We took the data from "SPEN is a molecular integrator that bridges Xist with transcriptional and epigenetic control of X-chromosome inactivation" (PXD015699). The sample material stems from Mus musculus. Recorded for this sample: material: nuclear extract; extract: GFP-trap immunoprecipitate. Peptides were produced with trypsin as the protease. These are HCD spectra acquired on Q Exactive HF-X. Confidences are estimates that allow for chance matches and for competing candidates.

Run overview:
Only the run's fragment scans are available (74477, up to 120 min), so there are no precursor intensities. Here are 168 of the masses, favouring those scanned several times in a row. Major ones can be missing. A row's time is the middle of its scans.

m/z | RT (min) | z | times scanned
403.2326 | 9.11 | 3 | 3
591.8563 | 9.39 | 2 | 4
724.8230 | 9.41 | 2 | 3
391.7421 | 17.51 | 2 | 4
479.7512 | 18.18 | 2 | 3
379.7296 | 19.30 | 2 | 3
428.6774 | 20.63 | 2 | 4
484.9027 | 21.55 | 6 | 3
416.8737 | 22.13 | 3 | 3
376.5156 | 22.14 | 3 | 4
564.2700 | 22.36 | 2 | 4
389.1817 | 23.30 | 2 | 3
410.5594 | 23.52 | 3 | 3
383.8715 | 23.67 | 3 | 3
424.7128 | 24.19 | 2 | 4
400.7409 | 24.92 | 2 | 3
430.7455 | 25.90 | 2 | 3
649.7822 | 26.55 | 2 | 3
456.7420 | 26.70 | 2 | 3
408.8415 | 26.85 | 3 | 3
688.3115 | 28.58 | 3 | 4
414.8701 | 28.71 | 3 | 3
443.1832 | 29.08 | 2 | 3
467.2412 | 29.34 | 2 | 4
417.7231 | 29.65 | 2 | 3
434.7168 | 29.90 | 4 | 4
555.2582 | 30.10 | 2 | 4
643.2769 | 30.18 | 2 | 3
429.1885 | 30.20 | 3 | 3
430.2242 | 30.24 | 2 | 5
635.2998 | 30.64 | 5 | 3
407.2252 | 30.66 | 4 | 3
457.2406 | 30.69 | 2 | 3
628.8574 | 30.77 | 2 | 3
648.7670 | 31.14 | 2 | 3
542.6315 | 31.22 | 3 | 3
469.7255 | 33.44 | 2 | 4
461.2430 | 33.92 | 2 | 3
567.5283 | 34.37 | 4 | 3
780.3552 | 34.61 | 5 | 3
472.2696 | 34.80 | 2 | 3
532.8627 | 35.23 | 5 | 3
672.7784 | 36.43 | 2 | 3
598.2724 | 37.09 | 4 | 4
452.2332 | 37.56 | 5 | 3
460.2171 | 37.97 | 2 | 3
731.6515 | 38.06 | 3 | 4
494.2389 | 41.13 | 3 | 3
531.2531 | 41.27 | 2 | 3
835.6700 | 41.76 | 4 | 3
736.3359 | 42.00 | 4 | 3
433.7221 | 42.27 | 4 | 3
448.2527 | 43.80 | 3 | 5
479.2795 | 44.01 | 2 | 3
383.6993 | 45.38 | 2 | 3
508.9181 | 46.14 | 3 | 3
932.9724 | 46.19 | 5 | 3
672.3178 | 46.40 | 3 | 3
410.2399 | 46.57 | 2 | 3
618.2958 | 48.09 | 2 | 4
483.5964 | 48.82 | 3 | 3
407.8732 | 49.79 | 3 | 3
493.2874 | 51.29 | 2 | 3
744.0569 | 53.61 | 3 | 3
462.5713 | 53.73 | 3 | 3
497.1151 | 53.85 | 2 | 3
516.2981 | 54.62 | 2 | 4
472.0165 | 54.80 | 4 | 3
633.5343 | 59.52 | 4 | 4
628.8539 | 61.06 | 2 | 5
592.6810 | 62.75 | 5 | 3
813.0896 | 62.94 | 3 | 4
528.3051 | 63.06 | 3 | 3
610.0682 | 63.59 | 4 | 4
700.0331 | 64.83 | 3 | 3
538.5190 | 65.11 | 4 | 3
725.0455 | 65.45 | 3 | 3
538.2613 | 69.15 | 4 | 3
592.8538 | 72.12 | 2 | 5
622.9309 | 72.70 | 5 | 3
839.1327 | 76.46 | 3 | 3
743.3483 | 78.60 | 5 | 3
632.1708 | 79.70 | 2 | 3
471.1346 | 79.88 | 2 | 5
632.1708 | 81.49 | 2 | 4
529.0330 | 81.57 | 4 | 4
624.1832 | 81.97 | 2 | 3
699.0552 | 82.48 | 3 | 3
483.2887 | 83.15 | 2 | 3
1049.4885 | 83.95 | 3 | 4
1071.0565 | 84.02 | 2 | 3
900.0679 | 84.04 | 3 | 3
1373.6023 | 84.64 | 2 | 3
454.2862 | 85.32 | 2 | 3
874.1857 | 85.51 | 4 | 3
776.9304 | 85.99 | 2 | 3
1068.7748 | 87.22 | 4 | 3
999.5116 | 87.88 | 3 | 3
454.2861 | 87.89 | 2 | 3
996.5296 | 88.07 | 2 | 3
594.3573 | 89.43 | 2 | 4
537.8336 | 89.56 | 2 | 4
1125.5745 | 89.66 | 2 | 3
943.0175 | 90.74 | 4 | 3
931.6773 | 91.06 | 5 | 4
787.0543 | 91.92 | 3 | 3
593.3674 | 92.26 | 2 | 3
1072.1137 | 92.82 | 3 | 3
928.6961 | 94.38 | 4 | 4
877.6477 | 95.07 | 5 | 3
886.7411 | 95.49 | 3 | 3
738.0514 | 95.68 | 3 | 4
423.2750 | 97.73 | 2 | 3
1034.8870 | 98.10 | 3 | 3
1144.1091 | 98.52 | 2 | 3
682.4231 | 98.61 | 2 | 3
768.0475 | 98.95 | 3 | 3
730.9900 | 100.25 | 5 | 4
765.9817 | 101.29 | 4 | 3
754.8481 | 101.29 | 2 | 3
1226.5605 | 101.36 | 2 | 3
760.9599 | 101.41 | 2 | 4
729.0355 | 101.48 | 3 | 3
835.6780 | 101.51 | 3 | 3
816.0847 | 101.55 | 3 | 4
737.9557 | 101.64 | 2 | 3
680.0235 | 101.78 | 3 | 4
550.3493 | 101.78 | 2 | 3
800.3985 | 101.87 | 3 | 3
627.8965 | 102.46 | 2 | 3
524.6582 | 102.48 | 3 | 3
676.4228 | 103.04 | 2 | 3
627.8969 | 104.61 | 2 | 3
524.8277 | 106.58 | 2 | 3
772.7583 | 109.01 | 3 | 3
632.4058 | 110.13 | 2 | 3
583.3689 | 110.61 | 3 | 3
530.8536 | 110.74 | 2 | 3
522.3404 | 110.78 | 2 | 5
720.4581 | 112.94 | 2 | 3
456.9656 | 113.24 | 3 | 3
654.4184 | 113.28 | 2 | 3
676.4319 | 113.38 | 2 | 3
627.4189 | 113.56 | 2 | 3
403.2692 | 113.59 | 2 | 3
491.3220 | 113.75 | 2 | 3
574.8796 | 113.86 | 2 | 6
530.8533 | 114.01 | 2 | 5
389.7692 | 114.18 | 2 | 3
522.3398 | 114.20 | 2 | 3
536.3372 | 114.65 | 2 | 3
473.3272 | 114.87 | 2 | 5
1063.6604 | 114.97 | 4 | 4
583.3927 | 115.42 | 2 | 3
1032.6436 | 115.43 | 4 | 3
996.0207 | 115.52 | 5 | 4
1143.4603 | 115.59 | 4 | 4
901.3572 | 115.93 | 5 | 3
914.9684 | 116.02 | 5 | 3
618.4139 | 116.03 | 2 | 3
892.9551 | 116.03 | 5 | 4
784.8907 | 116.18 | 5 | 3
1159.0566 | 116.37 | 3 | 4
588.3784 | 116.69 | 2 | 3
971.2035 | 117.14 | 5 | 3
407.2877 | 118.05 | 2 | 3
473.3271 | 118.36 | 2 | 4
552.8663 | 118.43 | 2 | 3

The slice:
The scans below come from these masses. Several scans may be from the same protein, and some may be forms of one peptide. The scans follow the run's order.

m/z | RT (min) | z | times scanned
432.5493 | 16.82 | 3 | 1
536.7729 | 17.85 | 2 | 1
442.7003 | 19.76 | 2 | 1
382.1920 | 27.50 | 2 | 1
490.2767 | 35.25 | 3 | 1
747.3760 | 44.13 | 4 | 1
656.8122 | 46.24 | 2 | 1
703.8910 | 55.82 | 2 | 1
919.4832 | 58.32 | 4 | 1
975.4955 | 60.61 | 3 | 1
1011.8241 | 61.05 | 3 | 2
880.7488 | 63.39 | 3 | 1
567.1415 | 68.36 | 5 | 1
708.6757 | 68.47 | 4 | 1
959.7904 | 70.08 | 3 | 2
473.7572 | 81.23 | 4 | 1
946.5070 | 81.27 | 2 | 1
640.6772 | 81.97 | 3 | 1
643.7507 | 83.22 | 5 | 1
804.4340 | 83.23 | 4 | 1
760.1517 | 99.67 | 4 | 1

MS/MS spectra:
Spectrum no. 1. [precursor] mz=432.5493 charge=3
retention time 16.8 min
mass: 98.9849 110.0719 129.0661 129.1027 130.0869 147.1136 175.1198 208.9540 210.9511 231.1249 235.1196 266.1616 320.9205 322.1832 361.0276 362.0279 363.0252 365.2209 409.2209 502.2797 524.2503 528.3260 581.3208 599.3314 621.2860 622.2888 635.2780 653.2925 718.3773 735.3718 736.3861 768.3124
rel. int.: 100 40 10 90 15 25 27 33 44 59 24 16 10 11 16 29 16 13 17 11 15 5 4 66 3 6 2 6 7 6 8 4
Marked peaks: 175.1198 y1 +R; 322.1832 y2 +F; 409.2209 y3 +S; 524.2503 y4 +D; 653.2925 y5 +E; 768.3124 y6 +D; 528.3260 b4; 635.2780 y5-H2O
What it could be: {"KRKDDEDSFR": 0.90}

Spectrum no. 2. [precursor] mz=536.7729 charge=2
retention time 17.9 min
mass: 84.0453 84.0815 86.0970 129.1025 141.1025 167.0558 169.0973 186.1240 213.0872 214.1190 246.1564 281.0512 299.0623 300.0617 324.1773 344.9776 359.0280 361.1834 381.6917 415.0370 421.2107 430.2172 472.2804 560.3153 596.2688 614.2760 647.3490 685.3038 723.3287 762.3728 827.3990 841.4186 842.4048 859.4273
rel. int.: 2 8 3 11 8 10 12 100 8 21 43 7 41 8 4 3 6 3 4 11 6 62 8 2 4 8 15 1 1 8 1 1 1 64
Marked peaks: 246.1564 y2 +AR; 361.1834 y3 +D; 560.3153 y5 +AK; 647.3490 y6 +S; 324.1773 y6++; 762.3728 y7 +D; 381.6917 y7++; 859.4273 y8 +P; 430.2172 y8++; 214.1190 b2 +NV; 841.4186 y8-H2O; 842.4048 y8-NH3; 421.2107 y8-H2O++; 186.1240 a2; 213.0872 internal PD; 614.2760 internal PDSAKD; 84.0815 immonium K-NH3
What it could be: {"NVPDSAKDAR": 0.99}

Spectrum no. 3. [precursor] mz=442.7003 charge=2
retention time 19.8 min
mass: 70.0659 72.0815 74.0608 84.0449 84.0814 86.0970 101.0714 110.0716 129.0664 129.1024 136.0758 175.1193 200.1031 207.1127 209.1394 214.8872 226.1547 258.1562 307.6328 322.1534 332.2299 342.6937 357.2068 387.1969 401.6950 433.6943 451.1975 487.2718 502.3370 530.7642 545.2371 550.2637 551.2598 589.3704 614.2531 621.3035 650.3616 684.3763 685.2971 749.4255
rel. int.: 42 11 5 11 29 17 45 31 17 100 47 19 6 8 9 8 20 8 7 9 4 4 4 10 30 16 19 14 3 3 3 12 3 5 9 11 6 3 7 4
Marked peaks: 175.1193 y1 +R; 322.1534 y2 +M(ox); 451.1975 y3 +E; 614.2531 y4 +Y; 307.6328 y4++; 685.2971 y5 +A; 200.1031 b2 +QA; 258.1562 y2-CH4SO; 387.1969 y3-CH4SO; 550.2637 y4-CH4SO; 621.3035 y5-CH4SO; 545.2371 b5-H2O; 101.0714 a1; 433.6943 parent-H2O++; 84.0449 immonium E-H2O; 136.0758 immonium Y
What it could be: {"QAAYEM(ox)R": 0.99}

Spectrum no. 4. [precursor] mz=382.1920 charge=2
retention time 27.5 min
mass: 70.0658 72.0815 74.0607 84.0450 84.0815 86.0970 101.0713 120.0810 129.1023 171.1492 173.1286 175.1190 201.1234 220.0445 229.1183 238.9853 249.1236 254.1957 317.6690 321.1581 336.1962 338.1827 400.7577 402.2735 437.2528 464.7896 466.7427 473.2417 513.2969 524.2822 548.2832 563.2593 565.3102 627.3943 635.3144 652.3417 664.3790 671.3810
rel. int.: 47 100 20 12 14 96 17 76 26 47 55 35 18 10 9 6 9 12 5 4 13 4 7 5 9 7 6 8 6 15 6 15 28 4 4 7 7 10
Marked peaks: none
What it could be: not identified

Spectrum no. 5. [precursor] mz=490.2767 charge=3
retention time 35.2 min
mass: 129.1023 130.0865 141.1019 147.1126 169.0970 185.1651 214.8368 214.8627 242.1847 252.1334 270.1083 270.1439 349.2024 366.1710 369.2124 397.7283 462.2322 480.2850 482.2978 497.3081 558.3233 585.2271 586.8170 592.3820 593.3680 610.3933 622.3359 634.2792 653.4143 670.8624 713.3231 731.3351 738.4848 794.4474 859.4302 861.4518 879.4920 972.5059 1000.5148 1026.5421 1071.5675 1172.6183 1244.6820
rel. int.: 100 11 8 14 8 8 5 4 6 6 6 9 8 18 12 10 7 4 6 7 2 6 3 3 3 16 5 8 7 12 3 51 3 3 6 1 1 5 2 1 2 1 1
Marked peaks: 147.1126 y1 +K; 462.2322 y3 +WE; 634.2792 y5 +GD; 731.3351 y6 +P; 366.1710 y6++; 859.4302 y7 +K; 972.5059 y8 +L; 1071.5675 y9 +V; 1172.6183 y10 +T; 586.8170 y10++; 622.3359 y11++ +A; 670.8624 y12++ +P; 497.3081 b5; 610.3933 b6 +L; 738.4848 b7 +K; 129.1023 y1-H2O; 130.0865 y1-NH3; 713.3231 y6-H2O; 480.2850 b5-NH3; 592.3820 b6-H2O; 593.3680 b6-NH3; 141.1019 internal PA-CO; 169.0970 internal PA; 242.1847 internal LK; 252.1334 internal PAT-H2O; 270.1083 internal PGD; 270.1439 internal PAT; 369.2124 internal PATV; 482.2978 internal PATVL; 585.2271 internal PGDWE
What it could be: {"KPATVLKPGDWEK": 0.99}

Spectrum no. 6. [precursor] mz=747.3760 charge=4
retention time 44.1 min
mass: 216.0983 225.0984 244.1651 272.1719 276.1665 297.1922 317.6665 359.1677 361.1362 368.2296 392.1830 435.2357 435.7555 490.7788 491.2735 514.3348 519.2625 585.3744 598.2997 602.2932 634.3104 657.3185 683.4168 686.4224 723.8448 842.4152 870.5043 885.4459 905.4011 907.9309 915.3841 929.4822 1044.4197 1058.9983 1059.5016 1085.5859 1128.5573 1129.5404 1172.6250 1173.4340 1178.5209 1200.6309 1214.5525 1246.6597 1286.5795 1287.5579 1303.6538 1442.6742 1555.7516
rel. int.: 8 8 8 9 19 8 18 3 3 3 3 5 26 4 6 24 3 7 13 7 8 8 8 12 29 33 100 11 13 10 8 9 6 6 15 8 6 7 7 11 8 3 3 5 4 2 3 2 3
Marked peaks: 514.3348 y5; 585.3744 y6 +A; 686.4224 y7 +T; 870.5043 y9 +PS; 435.7555 y9++; 1085.5859 y11 +SQ; 1172.6250 y12 +S; 1303.6538 y13 +M; 435.2357 y13+++; 602.2932 b5; 1214.5525 b10; 657.3185 b11++ +V; 1442.6742 b12 +E; 1555.7516 b13 +L; 519.2625 b13+++; 842.4152 b14++ +Q; 907.9309 b15++ +M; 1058.9983 b18++ +SSQ; 490.7788 y10-H2O++; 491.2735 y10-NH3++; 216.0983 internal SQ; 297.1922 internal PAK; 368.2296 internal APAK
What it could be: {"KWSAEEPKEEVELQMSSQPSTAPAKAK": 0.90}

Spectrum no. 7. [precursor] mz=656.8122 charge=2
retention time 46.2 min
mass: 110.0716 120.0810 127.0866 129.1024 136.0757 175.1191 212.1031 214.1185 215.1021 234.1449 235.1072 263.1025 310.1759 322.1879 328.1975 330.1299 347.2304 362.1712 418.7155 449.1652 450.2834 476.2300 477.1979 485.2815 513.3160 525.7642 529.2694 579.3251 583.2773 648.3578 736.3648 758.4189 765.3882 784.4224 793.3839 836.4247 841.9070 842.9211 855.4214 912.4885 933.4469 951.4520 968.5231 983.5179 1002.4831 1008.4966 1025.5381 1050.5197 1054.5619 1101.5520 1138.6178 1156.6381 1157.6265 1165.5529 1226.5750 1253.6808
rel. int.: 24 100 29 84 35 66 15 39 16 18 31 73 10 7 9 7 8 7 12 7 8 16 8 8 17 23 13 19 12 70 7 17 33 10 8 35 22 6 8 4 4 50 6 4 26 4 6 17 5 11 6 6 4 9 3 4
Marked peaks: 175.1191 y1 +R; 322.1879 y2 +F; 450.2834 y3 +K; 579.3251 y4 +E; 765.3882 y6 +AD; 836.4247 y7 +A; 418.7155 y7++; 951.4520 y8 +D; 476.2300 y8++; 1050.5197 y9 +V; 525.7642 y9++; 1165.5529 y10 +D; 583.2773 y10++; 263.1025 b2 +FD; 362.1712 b3 +V; 477.1979 b4 +D; 933.4469 y8-H2O; 235.1072 a2; 215.1021 internal DV; 330.1299 internal DVD; 120.0810 immonium F
What it could be: {"FDVDAADEKFR": 0.99}

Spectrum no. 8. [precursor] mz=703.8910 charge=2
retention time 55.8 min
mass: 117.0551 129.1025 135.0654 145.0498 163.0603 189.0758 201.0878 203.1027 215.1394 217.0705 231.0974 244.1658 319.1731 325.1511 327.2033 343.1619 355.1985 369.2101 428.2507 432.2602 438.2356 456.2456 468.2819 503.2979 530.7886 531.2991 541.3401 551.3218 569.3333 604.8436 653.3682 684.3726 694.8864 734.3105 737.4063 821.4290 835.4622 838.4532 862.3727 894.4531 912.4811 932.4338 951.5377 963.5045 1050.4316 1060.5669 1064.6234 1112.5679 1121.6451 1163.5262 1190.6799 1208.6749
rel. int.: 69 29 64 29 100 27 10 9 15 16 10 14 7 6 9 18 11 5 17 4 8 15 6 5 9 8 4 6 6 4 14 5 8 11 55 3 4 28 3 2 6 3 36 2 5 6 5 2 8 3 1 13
Marked peaks: 319.1731 y3 +GSR; 432.2602 y4 +L; 503.2979 y5 +A; 737.4063 y7 +PH; 369.2101 y7++; 838.4532 y8 +T; 951.5377 y9 +L; 1064.6234 y10 +I; 1121.6451 y11 +G; 1208.6749 y12 +S; 604.8436 y12++; 653.3682 y13++ +P; 343.1619 b4; 456.2456 b5 +I; 569.3333 b6 +L; 821.4290 y8-NH3; 325.1511 b4-H2O; 438.2356 b5-H2O; 551.3218 b6-H2O; 428.2507 a5; 694.8864 parent-H2O++; 355.1985 internal PSGI; 468.2819 internal PSGIL
What it could be: {"TPSGILTPHALGSR": 0.99}

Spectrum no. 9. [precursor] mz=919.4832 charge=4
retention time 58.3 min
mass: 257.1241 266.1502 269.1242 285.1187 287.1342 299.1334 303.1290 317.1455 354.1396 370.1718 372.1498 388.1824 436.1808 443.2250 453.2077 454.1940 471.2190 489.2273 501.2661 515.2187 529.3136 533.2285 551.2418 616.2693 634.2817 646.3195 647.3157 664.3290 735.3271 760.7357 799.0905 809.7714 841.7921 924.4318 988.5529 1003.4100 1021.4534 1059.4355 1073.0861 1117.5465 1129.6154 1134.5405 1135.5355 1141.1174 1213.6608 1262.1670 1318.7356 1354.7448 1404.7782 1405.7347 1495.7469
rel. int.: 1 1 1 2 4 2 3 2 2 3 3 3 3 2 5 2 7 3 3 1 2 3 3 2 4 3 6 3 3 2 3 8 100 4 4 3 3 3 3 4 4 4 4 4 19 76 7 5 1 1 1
Marked peaks: 1129.6154 y19++; 1213.6608 y21++ +PA; 1262.1670 y22++ +P; 841.7921 y22+++; 1318.7356 y23++ +L; 1404.7782 y25++ +TA; 303.1290 b4; 489.2273 b6 +SV; 285.1187 b4-H2O; 372.1498 b5-H2O; 471.2190 b6-H2O; 634.2817 b7-H2O; 735.3271 b8-H2O; 1021.4534 b11-H2O; 1134.5405 b12-H2O; 1135.5355 b12-NH3; 257.1241 internal GQA; 266.1502 internal PPA; 269.1242 internal NTA-H2O; 287.1342 internal NTA; 299.1334 internal TNT-H2O; 317.1455 internal TNT; 388.1824 internal TNTA
What it could be: {"GSGTSVYTNTALPPANYQGNNYRPLLR(me2)GQAQIPK": 0.15, "GSGTSVYTNTALPPANYQGNNYR(me2)PLLRGQAQIPK": 0.15}
Positional isomers that this scan does not fully resolve.

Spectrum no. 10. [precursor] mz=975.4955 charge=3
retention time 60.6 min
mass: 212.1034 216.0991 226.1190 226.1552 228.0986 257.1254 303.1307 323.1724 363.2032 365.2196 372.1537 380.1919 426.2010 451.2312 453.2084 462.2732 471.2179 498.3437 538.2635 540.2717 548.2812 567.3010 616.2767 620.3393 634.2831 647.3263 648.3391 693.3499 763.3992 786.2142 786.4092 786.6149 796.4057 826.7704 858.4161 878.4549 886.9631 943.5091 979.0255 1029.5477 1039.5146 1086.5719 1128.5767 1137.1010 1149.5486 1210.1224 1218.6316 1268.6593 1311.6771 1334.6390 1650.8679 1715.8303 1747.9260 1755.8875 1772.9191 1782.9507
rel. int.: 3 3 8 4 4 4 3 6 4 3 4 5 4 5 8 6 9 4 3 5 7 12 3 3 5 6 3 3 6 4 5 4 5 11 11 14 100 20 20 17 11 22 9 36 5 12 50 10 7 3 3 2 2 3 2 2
Marked peaks: 498.3437 y4; 1772.9191 y15; 886.9631 y15++; 943.5091 y16++ +L; 979.0255 y17++ +A; 1029.5477 y18++ +T; 1086.5719 y19++ +N; 1137.1010 y20++ +T; 1218.6316 y21++ +Y; 1311.6771 y23++ +SV; 303.1307 b4; 1755.8875 y15-NH3; 878.4549 y15-NH3++; 1128.5767 y20-NH3++; 1210.1224 y21-NH3++; 372.1537 b5-H2O; 471.2179 b6-H2O; 634.2831 b7-H2O; 216.0991 internal TN; 380.1919 internal PPAN
What it could be: {"GSGTSVYTNTALPPANYQGNNYRPLLR": 0.90}

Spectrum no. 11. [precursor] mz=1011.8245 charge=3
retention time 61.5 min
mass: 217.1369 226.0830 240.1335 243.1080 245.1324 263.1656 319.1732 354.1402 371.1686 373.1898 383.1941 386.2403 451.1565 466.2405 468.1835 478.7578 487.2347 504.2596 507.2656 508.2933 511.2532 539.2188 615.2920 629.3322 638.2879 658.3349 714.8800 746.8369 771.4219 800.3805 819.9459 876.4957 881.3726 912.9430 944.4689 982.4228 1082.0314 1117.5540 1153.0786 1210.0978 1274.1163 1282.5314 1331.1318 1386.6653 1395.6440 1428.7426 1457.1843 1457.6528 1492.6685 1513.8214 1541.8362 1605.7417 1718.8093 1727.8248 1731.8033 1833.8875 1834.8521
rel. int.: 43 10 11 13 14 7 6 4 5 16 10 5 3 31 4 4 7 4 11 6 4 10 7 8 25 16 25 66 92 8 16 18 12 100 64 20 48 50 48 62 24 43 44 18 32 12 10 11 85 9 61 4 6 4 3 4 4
Marked peaks: 263.1656 y4++; 478.7578 y9++; 507.2656 y10++ +G; 629.3322 y12++ +ML; 944.4689 y17++; 1082.0314 y19++ +FQ; 1117.5540 y20++ +A; 1153.0786 y21++ +A; 1210.0978 y22++ +N; 1274.1163 y23++ +Q; 1331.1318 y24++ +N; 245.1324 b2 +MI; 373.1898 b3 +Q; 487.2347 b4 +N; 615.2920 b5 +Q; 800.3805 b7 +NA; 508.2933 y4-NH3; 1386.6653 y25-NH3++; 217.1369 a2; 371.1686 internal QNQ
What it could be: {"MIQNQNAAFQPNQYQMLGGPGGYPPRR": 0.90}

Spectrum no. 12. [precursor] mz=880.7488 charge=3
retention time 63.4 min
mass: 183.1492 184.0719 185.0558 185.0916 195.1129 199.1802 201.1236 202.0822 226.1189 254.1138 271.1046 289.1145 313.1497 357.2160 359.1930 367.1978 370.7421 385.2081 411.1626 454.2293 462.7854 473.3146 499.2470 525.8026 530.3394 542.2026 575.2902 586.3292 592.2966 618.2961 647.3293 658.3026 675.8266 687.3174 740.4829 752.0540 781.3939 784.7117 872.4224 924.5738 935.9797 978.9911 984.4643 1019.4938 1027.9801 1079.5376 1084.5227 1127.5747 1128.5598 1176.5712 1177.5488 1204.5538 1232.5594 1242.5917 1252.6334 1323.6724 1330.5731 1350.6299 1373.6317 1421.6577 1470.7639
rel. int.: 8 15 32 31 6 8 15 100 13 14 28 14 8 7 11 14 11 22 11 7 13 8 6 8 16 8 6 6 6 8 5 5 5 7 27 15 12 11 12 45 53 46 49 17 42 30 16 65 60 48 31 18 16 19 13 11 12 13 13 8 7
Marked peaks: 473.3146 y4; 530.3394 y5 +G; 740.4829 y7 +PL; 370.7421 y7++; 924.5738 y9 +PS; 462.7854 y9++; 1350.6299 y13; 675.8266 y13++; 1421.6577 y14 +A; 984.4643 y19++; 1027.9801 y20++ +S; 1084.5227 y21++ +I; 1176.5712 y23++ +PS; 784.7117 y23+++; 202.0822 b2 +NS; 289.1145 b3 +S; 525.8026 y11-H3PO4++; 1470.7639 y15-H3PO4; 978.9911 y20-H3PO4++; 1127.5747 y23-H3PO4++; 184.0719 b2-H2O; 185.0558 b2-NH3; 271.1046 b3-H2O; 185.0916 internal SP; 201.1236 internal SI; 313.1497 internal PNT; 385.2081 internal SPSI
What it could be: {"NSSPSISPNTSFASDGS(ph)PSPLGGIKR": 0.95}

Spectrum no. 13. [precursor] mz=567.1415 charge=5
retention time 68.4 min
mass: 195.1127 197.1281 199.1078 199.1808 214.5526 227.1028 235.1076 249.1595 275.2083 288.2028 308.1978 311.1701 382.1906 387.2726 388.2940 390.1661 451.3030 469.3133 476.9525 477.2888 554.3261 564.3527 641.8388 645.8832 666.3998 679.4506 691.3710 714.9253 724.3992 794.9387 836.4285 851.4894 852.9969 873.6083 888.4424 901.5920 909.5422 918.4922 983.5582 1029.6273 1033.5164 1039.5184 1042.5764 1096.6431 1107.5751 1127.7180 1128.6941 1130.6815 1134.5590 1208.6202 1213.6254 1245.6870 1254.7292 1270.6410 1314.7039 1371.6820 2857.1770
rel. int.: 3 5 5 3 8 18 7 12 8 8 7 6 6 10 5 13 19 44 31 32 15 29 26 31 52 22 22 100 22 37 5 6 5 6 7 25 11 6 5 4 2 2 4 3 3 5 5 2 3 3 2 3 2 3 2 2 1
Marked peaks: 288.2028 y2 +LR; 387.2726 y3 +V; 666.3998 y11++; 714.9253 y12++ +P; 476.9525 y12+++; 852.9969 y14++ +YL; 901.5920 b8; 451.3030 b8++; 564.3527 b10++ +PE; 645.8832 b11++ +Y; 873.6083 a8; 195.1127 internal PP; 197.1281 internal VP; 199.1078 internal PE-CO; 227.1028 internal PE; 308.1978 internal PIP; 311.1701 internal PVN; 390.1661 internal PEY; 477.2888 y12+++ 13C
What it could be: {"RKVPIPPIPEYLPPVNLIHRDVLR": 0.90}
Likely co-fragmented peptide: KGLIGPLTELDTKDVDALLKK [z=4] - 275.2083 y2; 388.2940 y3; 469.3133 b5; 679.4506 b7; 909.5422 b9; 1029.6273 y9; 1130.6815 y10

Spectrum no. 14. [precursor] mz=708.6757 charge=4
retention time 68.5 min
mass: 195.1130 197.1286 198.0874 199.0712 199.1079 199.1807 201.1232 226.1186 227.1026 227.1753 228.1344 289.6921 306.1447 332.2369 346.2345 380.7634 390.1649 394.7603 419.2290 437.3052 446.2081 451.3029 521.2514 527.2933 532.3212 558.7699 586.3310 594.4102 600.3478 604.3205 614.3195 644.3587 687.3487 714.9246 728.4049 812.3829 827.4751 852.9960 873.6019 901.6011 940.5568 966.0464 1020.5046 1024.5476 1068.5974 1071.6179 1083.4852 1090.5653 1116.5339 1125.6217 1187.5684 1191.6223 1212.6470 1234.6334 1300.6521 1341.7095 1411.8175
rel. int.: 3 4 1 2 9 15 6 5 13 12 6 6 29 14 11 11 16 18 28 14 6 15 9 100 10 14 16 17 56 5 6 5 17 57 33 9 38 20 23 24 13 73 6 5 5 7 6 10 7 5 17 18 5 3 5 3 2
Same neutral mass as scan 13, in a different charge state and at about the same time. Recurring here: that scan's b8, b8++, y12++ and y14++.
Marked peaks: 714.9246 y12++; 852.9960 y14++ +YL; 966.0464 y16++ +PE; 594.4102 b5; 346.2345 b6++ +P; 394.7603 b7++ +P; 901.6011 b8 +I; 451.3029 b8++; 1411.8175 y12-NH3; 873.6019 a8; 390.1649 internal PEY
What it could be: {"RKVPIPPIPEYLPPVNLIHRDVLR": 0.90}

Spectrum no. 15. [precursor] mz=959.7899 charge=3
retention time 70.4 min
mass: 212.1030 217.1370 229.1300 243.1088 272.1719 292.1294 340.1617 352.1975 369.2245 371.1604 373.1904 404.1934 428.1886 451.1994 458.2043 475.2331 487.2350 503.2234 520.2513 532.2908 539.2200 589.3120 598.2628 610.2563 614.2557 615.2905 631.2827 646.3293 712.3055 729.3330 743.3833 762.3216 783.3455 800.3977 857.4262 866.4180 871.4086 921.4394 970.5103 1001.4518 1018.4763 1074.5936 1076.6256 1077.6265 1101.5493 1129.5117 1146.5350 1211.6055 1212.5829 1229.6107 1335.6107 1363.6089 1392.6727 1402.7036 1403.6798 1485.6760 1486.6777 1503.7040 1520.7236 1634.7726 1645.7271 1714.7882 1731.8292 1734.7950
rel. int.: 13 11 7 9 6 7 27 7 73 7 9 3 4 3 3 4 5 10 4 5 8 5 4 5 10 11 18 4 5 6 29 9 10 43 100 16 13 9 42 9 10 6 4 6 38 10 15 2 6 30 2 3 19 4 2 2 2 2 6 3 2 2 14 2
Against scan 11, the neutral mass is about 156.10 Da lighter. Shared peaks include that scan's b3, b4 and b5. Moved by the same mass, divided by the ion's charge: scan 11's y17++ to 866.4180 (y16++ here).
Marked peaks: 272.1719 y2 +PR; 369.2245 y3 +P; 532.2908 y4 +Y; 589.3120 y5 +G; 646.3293 y6 +G; 743.3833 y7 +P; 800.3977 y8 +G; 857.4262 y9 +G; 970.5103 y10 +L; 1101.5493 y11 +M; 1229.6107 y12 +Q; 1392.6727 y13 +Y; 1520.7236 y14 +Q; 1634.7726 y15 +N; 1731.8292 y16 +P; 866.4180 y16++; 373.1904 b3 +MIQ; 487.2350 b4 +N; 615.2905 b5 +Q; 729.3330 b6 +N; 871.4086 b8 +AA; 1018.4763 b9 +F; 1146.5350 b10 +Q; 352.1975 y3-NH3; 1212.5829 y12-NH3; 1503.7040 y14-NH3; 1714.7882 y16-NH3; 598.2628 b5-NH3; 712.3055 b6-NH3; 783.3455 b7-NH3; 1001.4518 b9-NH3; 1129.5117 b10-NH3; 217.1370 a2; 212.1030 internal PN; 243.1088 internal QN; 292.1294 internal QY; 340.1617 internal QPN; 404.1934 internal NAAF; 428.1886 internal NQNA; 503.2234 internal PNQY; 631.2827 internal PNQYQ; 762.3216 internal PNQYQM
What it could be: {"MIQNQNAAFQPNQYQMLGGPGGYPPR": 0.99}

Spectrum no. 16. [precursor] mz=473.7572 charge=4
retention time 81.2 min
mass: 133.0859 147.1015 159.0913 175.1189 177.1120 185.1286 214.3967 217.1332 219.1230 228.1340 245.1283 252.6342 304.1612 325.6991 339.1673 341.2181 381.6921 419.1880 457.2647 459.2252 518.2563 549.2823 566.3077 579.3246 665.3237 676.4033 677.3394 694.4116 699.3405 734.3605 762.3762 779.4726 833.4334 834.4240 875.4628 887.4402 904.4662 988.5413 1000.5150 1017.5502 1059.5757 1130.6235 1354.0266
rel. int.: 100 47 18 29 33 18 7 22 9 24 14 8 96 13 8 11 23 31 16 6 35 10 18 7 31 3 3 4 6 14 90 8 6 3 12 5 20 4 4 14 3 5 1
Marked peaks: 175.1189 y1 +R; 304.1612 y2 +E; 419.1880 y3 +D; 518.2563 y4 +V; 665.3237 y5 +F; 762.3762 y6 +P; 381.6921 y6++; 875.4628 y7 +L; 988.5413 y8 +L; 1059.5757 y9 +A; 549.2823 b4; 677.3394 b5 +Q; 734.3605 b6 +G; 833.4334 b7 +V; 904.4662 b8 +A; 1017.5502 b9 +L; 1130.6235 b10 +L; 887.4402 b8-NH3; 1000.5150 b9-NH3; 185.1286 internal AL; 217.1332 internal PF-CO; 228.1340 internal GVA; 245.1283 internal PF; 341.2181 internal GVAL; 459.2252 internal PFVD; 159.0913 immonium W
What it could be: {"KYAWQGVALLPFVDER": 0.99}

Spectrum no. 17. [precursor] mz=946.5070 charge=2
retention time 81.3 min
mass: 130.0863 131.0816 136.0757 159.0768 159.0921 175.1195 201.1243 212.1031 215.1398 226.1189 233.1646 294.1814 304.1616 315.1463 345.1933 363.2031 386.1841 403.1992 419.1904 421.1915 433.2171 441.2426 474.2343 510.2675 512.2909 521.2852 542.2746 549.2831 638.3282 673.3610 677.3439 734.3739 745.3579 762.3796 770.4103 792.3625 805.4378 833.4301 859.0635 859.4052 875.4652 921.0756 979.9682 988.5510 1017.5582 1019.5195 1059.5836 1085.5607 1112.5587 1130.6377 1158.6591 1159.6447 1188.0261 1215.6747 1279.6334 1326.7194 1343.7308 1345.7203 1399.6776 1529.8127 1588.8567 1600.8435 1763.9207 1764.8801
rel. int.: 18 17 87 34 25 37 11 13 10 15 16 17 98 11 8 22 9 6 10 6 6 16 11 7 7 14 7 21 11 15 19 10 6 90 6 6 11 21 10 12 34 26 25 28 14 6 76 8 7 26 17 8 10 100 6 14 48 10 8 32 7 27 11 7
Same neutral mass as scan 16, at another charge and at about the same time. Recurring here: scan 16's b10, y1, y2, y3, y6, y7, y8 and y9.
Marked peaks: 175.1195 y1 +R; 304.1616 y2 +E; 419.1904 y3 +D; 762.3796 y6 +PFV; 875.4652 y7 +L; 988.5510 y8 +L; 1059.5836 y9 +A; 1158.6591 y10 +V; 1215.6747 y11 +G; 1343.7308 y12 +Q; 1529.8127 y13 +W; 1600.8435 y14 +A; 1763.9207 y15 +Y; 363.2031 b3 +KYA; 549.2831 b4 +W; 677.3439 b5 +Q; 833.4301 b7 +GV; 1017.5582 b9 +AL; 1130.6377 b10 +L; 1588.8567 b14; 745.3579 y6-NH3; 521.2852 y9-H2O++; 1326.7194 y12-NH3; 345.1933 b3-H2O; 805.4378 a7; 315.1463 internal WQ; 386.1841 internal AWQ; 136.0757 immonium Y; 159.0921 immonium W
What it could be: {"KYAWQGVALLPFVDER": 0.99}

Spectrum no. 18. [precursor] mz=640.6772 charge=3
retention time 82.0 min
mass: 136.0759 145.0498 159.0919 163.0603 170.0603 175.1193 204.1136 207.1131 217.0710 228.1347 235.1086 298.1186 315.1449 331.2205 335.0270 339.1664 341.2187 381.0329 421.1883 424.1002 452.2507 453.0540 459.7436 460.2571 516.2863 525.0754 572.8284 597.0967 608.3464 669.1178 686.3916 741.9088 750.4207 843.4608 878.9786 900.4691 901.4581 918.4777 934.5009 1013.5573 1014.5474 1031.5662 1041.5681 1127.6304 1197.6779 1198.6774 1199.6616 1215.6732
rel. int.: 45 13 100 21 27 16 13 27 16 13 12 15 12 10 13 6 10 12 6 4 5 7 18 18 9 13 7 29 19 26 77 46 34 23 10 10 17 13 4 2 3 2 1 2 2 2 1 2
Marked peaks: 175.1193 y1 +R; 331.2205 y2 +R; 918.4777 y7; 459.7436 y7++; 1031.5662 y8 +L; 516.2863 y8++; 572.8284 y9++ +L; 608.3464 y10++ +A; 686.3916 y12++ +GV; 750.4207 y13++ +Q; 843.4608 y14++ +W; 878.9786 y15++ +A; 235.1086 b2 +YA; 421.1883 b3 +W; 900.4691 y7-H2O; 901.4581 y7-NH3; 1013.5573 y8-H2O; 1014.5474 y8-NH3; 1127.6304 y9-NH3; 1197.6779 y10-H2O; 741.9088 y13-NH3++; 207.1131 a2; 228.1347 internal GVA; 315.1449 internal WQ; 341.2187 internal GVAL; 136.0759 immonium Y; 159.0919 immonium W; 1198.6774 y10-H2O 13C
What it could be: {"YAWQGVALLPFVDERR": 0.99}

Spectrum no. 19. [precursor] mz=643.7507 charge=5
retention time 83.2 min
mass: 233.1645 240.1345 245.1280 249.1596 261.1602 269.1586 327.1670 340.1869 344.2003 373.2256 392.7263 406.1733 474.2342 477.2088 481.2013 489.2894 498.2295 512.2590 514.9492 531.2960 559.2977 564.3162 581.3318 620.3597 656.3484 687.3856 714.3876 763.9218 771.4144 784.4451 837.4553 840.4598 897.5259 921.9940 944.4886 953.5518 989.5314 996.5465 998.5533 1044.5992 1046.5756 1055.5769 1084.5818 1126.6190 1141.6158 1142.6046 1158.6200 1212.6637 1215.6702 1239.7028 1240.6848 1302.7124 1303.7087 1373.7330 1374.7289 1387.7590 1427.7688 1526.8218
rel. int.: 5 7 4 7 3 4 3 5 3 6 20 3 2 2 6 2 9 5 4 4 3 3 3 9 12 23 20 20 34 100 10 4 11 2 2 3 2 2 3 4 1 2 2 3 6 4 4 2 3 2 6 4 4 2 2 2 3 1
Marked peaks: 489.2894 y3 +WRK; 687.3856 y5 +PT; 344.2003 y5++; 784.4451 y6 +P; 392.7263 y6++; 897.5259 y7 +L; 1044.5992 y8 +F; 1158.6200 y9 +N; 1215.6702 y10 +G; 1302.7124 y11 +S; 1373.7330 y12 +A; 771.4144 y14++ +PA; 944.4886 y25+++; 531.2960 b5; 998.5533 b9; 1126.6190 b10 +Q; 1239.7028 b11 +L; 620.3597 b11++; 1427.7688 b13 +MG; 714.3876 b13++; 1526.8218 b14 +V; 763.9218 b14++; 837.4553 b15++ +F; 1141.6158 y9-NH3; 269.1586 b3-H2O; 233.1645 internal FL-CO; 240.1345 internal PAA; 245.1280 internal PF; 261.1602 internal FL; 327.1670 internal PAAS; 340.1869 internal PLE; 373.2256 internal KPF; 406.1733 internal SGNF; 498.2295 internal PAASGN; 581.3318 internal PLEQL; 1303.7087 y11 13C; 1374.7289 y12 13C
What it could be: {"GTKPFKPLEQLMGVFPAASGNFLPPTWRK": 0.99}

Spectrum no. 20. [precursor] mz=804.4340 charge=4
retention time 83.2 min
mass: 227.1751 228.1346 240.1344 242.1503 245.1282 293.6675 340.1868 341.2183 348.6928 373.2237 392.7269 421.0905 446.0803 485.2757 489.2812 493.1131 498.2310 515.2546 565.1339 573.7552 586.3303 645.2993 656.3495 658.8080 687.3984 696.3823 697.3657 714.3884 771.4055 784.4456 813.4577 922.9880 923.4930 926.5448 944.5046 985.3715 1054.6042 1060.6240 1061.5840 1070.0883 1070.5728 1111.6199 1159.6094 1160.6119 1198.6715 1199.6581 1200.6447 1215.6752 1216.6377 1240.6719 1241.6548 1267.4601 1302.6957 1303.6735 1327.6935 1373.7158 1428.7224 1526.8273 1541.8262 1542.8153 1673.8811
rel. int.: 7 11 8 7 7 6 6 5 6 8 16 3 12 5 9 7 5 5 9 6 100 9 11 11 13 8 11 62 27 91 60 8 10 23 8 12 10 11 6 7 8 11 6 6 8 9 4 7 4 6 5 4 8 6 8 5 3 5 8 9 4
The same neutral mass as scan 19, at another charge and at about the same time. Recurring here: that scan's y5, y6, y6++, y10, y11, y12, y14++ and y25+++.
Marked peaks: 687.3984 y5; 784.4456 y6 +P; 392.7269 y6++; 1215.6752 y10; 1302.6957 y11 +S; 1373.7158 y12 +A; 1541.8262 y14 +PA; 771.4055 y14++; 922.9880 y17++ +GVF; 944.5046 y25+++; 714.3884 b13++; 1526.8273 b14 +V; 1673.8811 b15 +F; 1159.6094 b22++; 240.1344 internal PAA; 340.1868 internal PLE; 373.2237 internal KPF; 498.2310 internal PAASGN; 923.4930 y17++ 13C
What it could be: {"GTKPFKPLEQLMGVFPAASGNFLPPTWRK": 0.90}

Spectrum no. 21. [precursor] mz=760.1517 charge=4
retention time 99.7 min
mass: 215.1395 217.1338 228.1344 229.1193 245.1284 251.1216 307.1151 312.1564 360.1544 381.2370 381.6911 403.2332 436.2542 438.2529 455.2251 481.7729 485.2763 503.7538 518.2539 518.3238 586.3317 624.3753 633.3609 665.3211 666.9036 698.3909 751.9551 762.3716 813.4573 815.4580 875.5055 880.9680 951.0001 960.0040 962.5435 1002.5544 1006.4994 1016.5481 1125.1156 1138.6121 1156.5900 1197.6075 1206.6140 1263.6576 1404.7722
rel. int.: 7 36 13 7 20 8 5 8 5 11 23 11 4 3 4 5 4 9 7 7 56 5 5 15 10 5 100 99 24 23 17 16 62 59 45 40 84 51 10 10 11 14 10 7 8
Marked peaks: 403.2332 y3 +VER; 518.2539 y4 +D; 665.3211 y5 +F; 762.3716 y6 +P; 381.6911 y6++; 455.2251 y7++ +F; 1006.4994 y8 +P; 503.7538 y8++; 1206.6140 y10 +SL; 228.1344 b2 +LN; 815.4580 b13++; 880.9680 b14++ +M; 960.0040 b16++ +AS; 1016.5481 b17++ +L; 1138.6121 b19++ +PF; 251.1216 y4-NH3++; 951.0001 b16-H2O++; 215.1395 internal LT; 217.1338 internal PF-CO; 229.1193 internal VE; 245.1284 internal PF; 360.1544 internal PFD
What it could be: {"LNVLREYLERELTMASLPFPFDVER": 0.90}

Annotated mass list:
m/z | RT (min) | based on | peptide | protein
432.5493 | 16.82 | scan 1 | KRKDDEDSFR | Xrn2
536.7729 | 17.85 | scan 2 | NVPDSAKDAR | Dppa4
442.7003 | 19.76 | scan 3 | QAAYEM(ox)R | Xrn2
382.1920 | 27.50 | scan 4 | unknown | -
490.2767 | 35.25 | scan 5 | KPATVLKPGDWEK | Xrn2
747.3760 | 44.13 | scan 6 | KWSAEEPKEEVELQMSSQPSTAPAKAK | Dppa4
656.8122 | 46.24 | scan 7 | FDVDAADEKFR | Xrn2
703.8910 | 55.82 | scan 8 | TPSGILTPHALGSR | Xrn2
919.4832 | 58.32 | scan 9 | GSGTSVYTNTALPPANYQGNNYRPLLR(me2)GQAQIPK (only a guess) | Xrn2, if the peptide is right
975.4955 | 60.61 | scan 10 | GSGTSVYTNTALPPANYQGNNYRPLLR | Xrn2
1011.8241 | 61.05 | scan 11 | MIQNQNAAFQPNQYQMLGGPGGYPPRR | Xrn2
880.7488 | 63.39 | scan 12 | NSSPSISPNTSFASDGS(ph)PSPLGGIKR | Xrn2
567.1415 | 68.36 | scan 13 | RKVPIPPIPEYLPPVNLIHRDVLR | Dppa4
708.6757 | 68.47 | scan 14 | RKVPIPPIPEYLPPVNLIHRDVLR | Dppa4
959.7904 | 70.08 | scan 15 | MIQNQNAAFQPNQYQMLGGPGGYPPR | Xrn2
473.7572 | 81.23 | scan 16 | KYAWQGVALLPFVDER | Xrn2
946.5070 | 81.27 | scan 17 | KYAWQGVALLPFVDER | Xrn2
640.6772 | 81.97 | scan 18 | YAWQGVALLPFVDERR | Xrn2
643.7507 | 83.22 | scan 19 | GTKPFKPLEQLMGVFPAASGNFLPPTWRK | Xrn2
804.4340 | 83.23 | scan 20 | GTKPFKPLEQLMGVFPAASGNFLPPTWRK | Xrn2
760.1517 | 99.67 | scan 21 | LNVLREYLERELTMASLPFPFDVER | Xrn2

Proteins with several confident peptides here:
- Scans 1, 3, 5, 7, 8, 10, 11, 12, 15, 16, 17, 18, 19, 20 and 21: 13 peptides of 5'-3' exoribonuclease 2 (Xrn2, Q9DBR1). These scans cover residues 306-330, 406-415, 433-446, 459-465, 469-494, 525-535, 588-616, 641-657, 776-788, 825-851 and 896-922 of its 951 residues. Scan 9 may belong here too.
- Scans 2, 6, 13 and 14: 3 peptides of Developmental pluripotency-associated protein 4 (Dppa4, Q8CCG4). These scans cover residues 8-34, 67-90 and 125-134 of its 296 residues.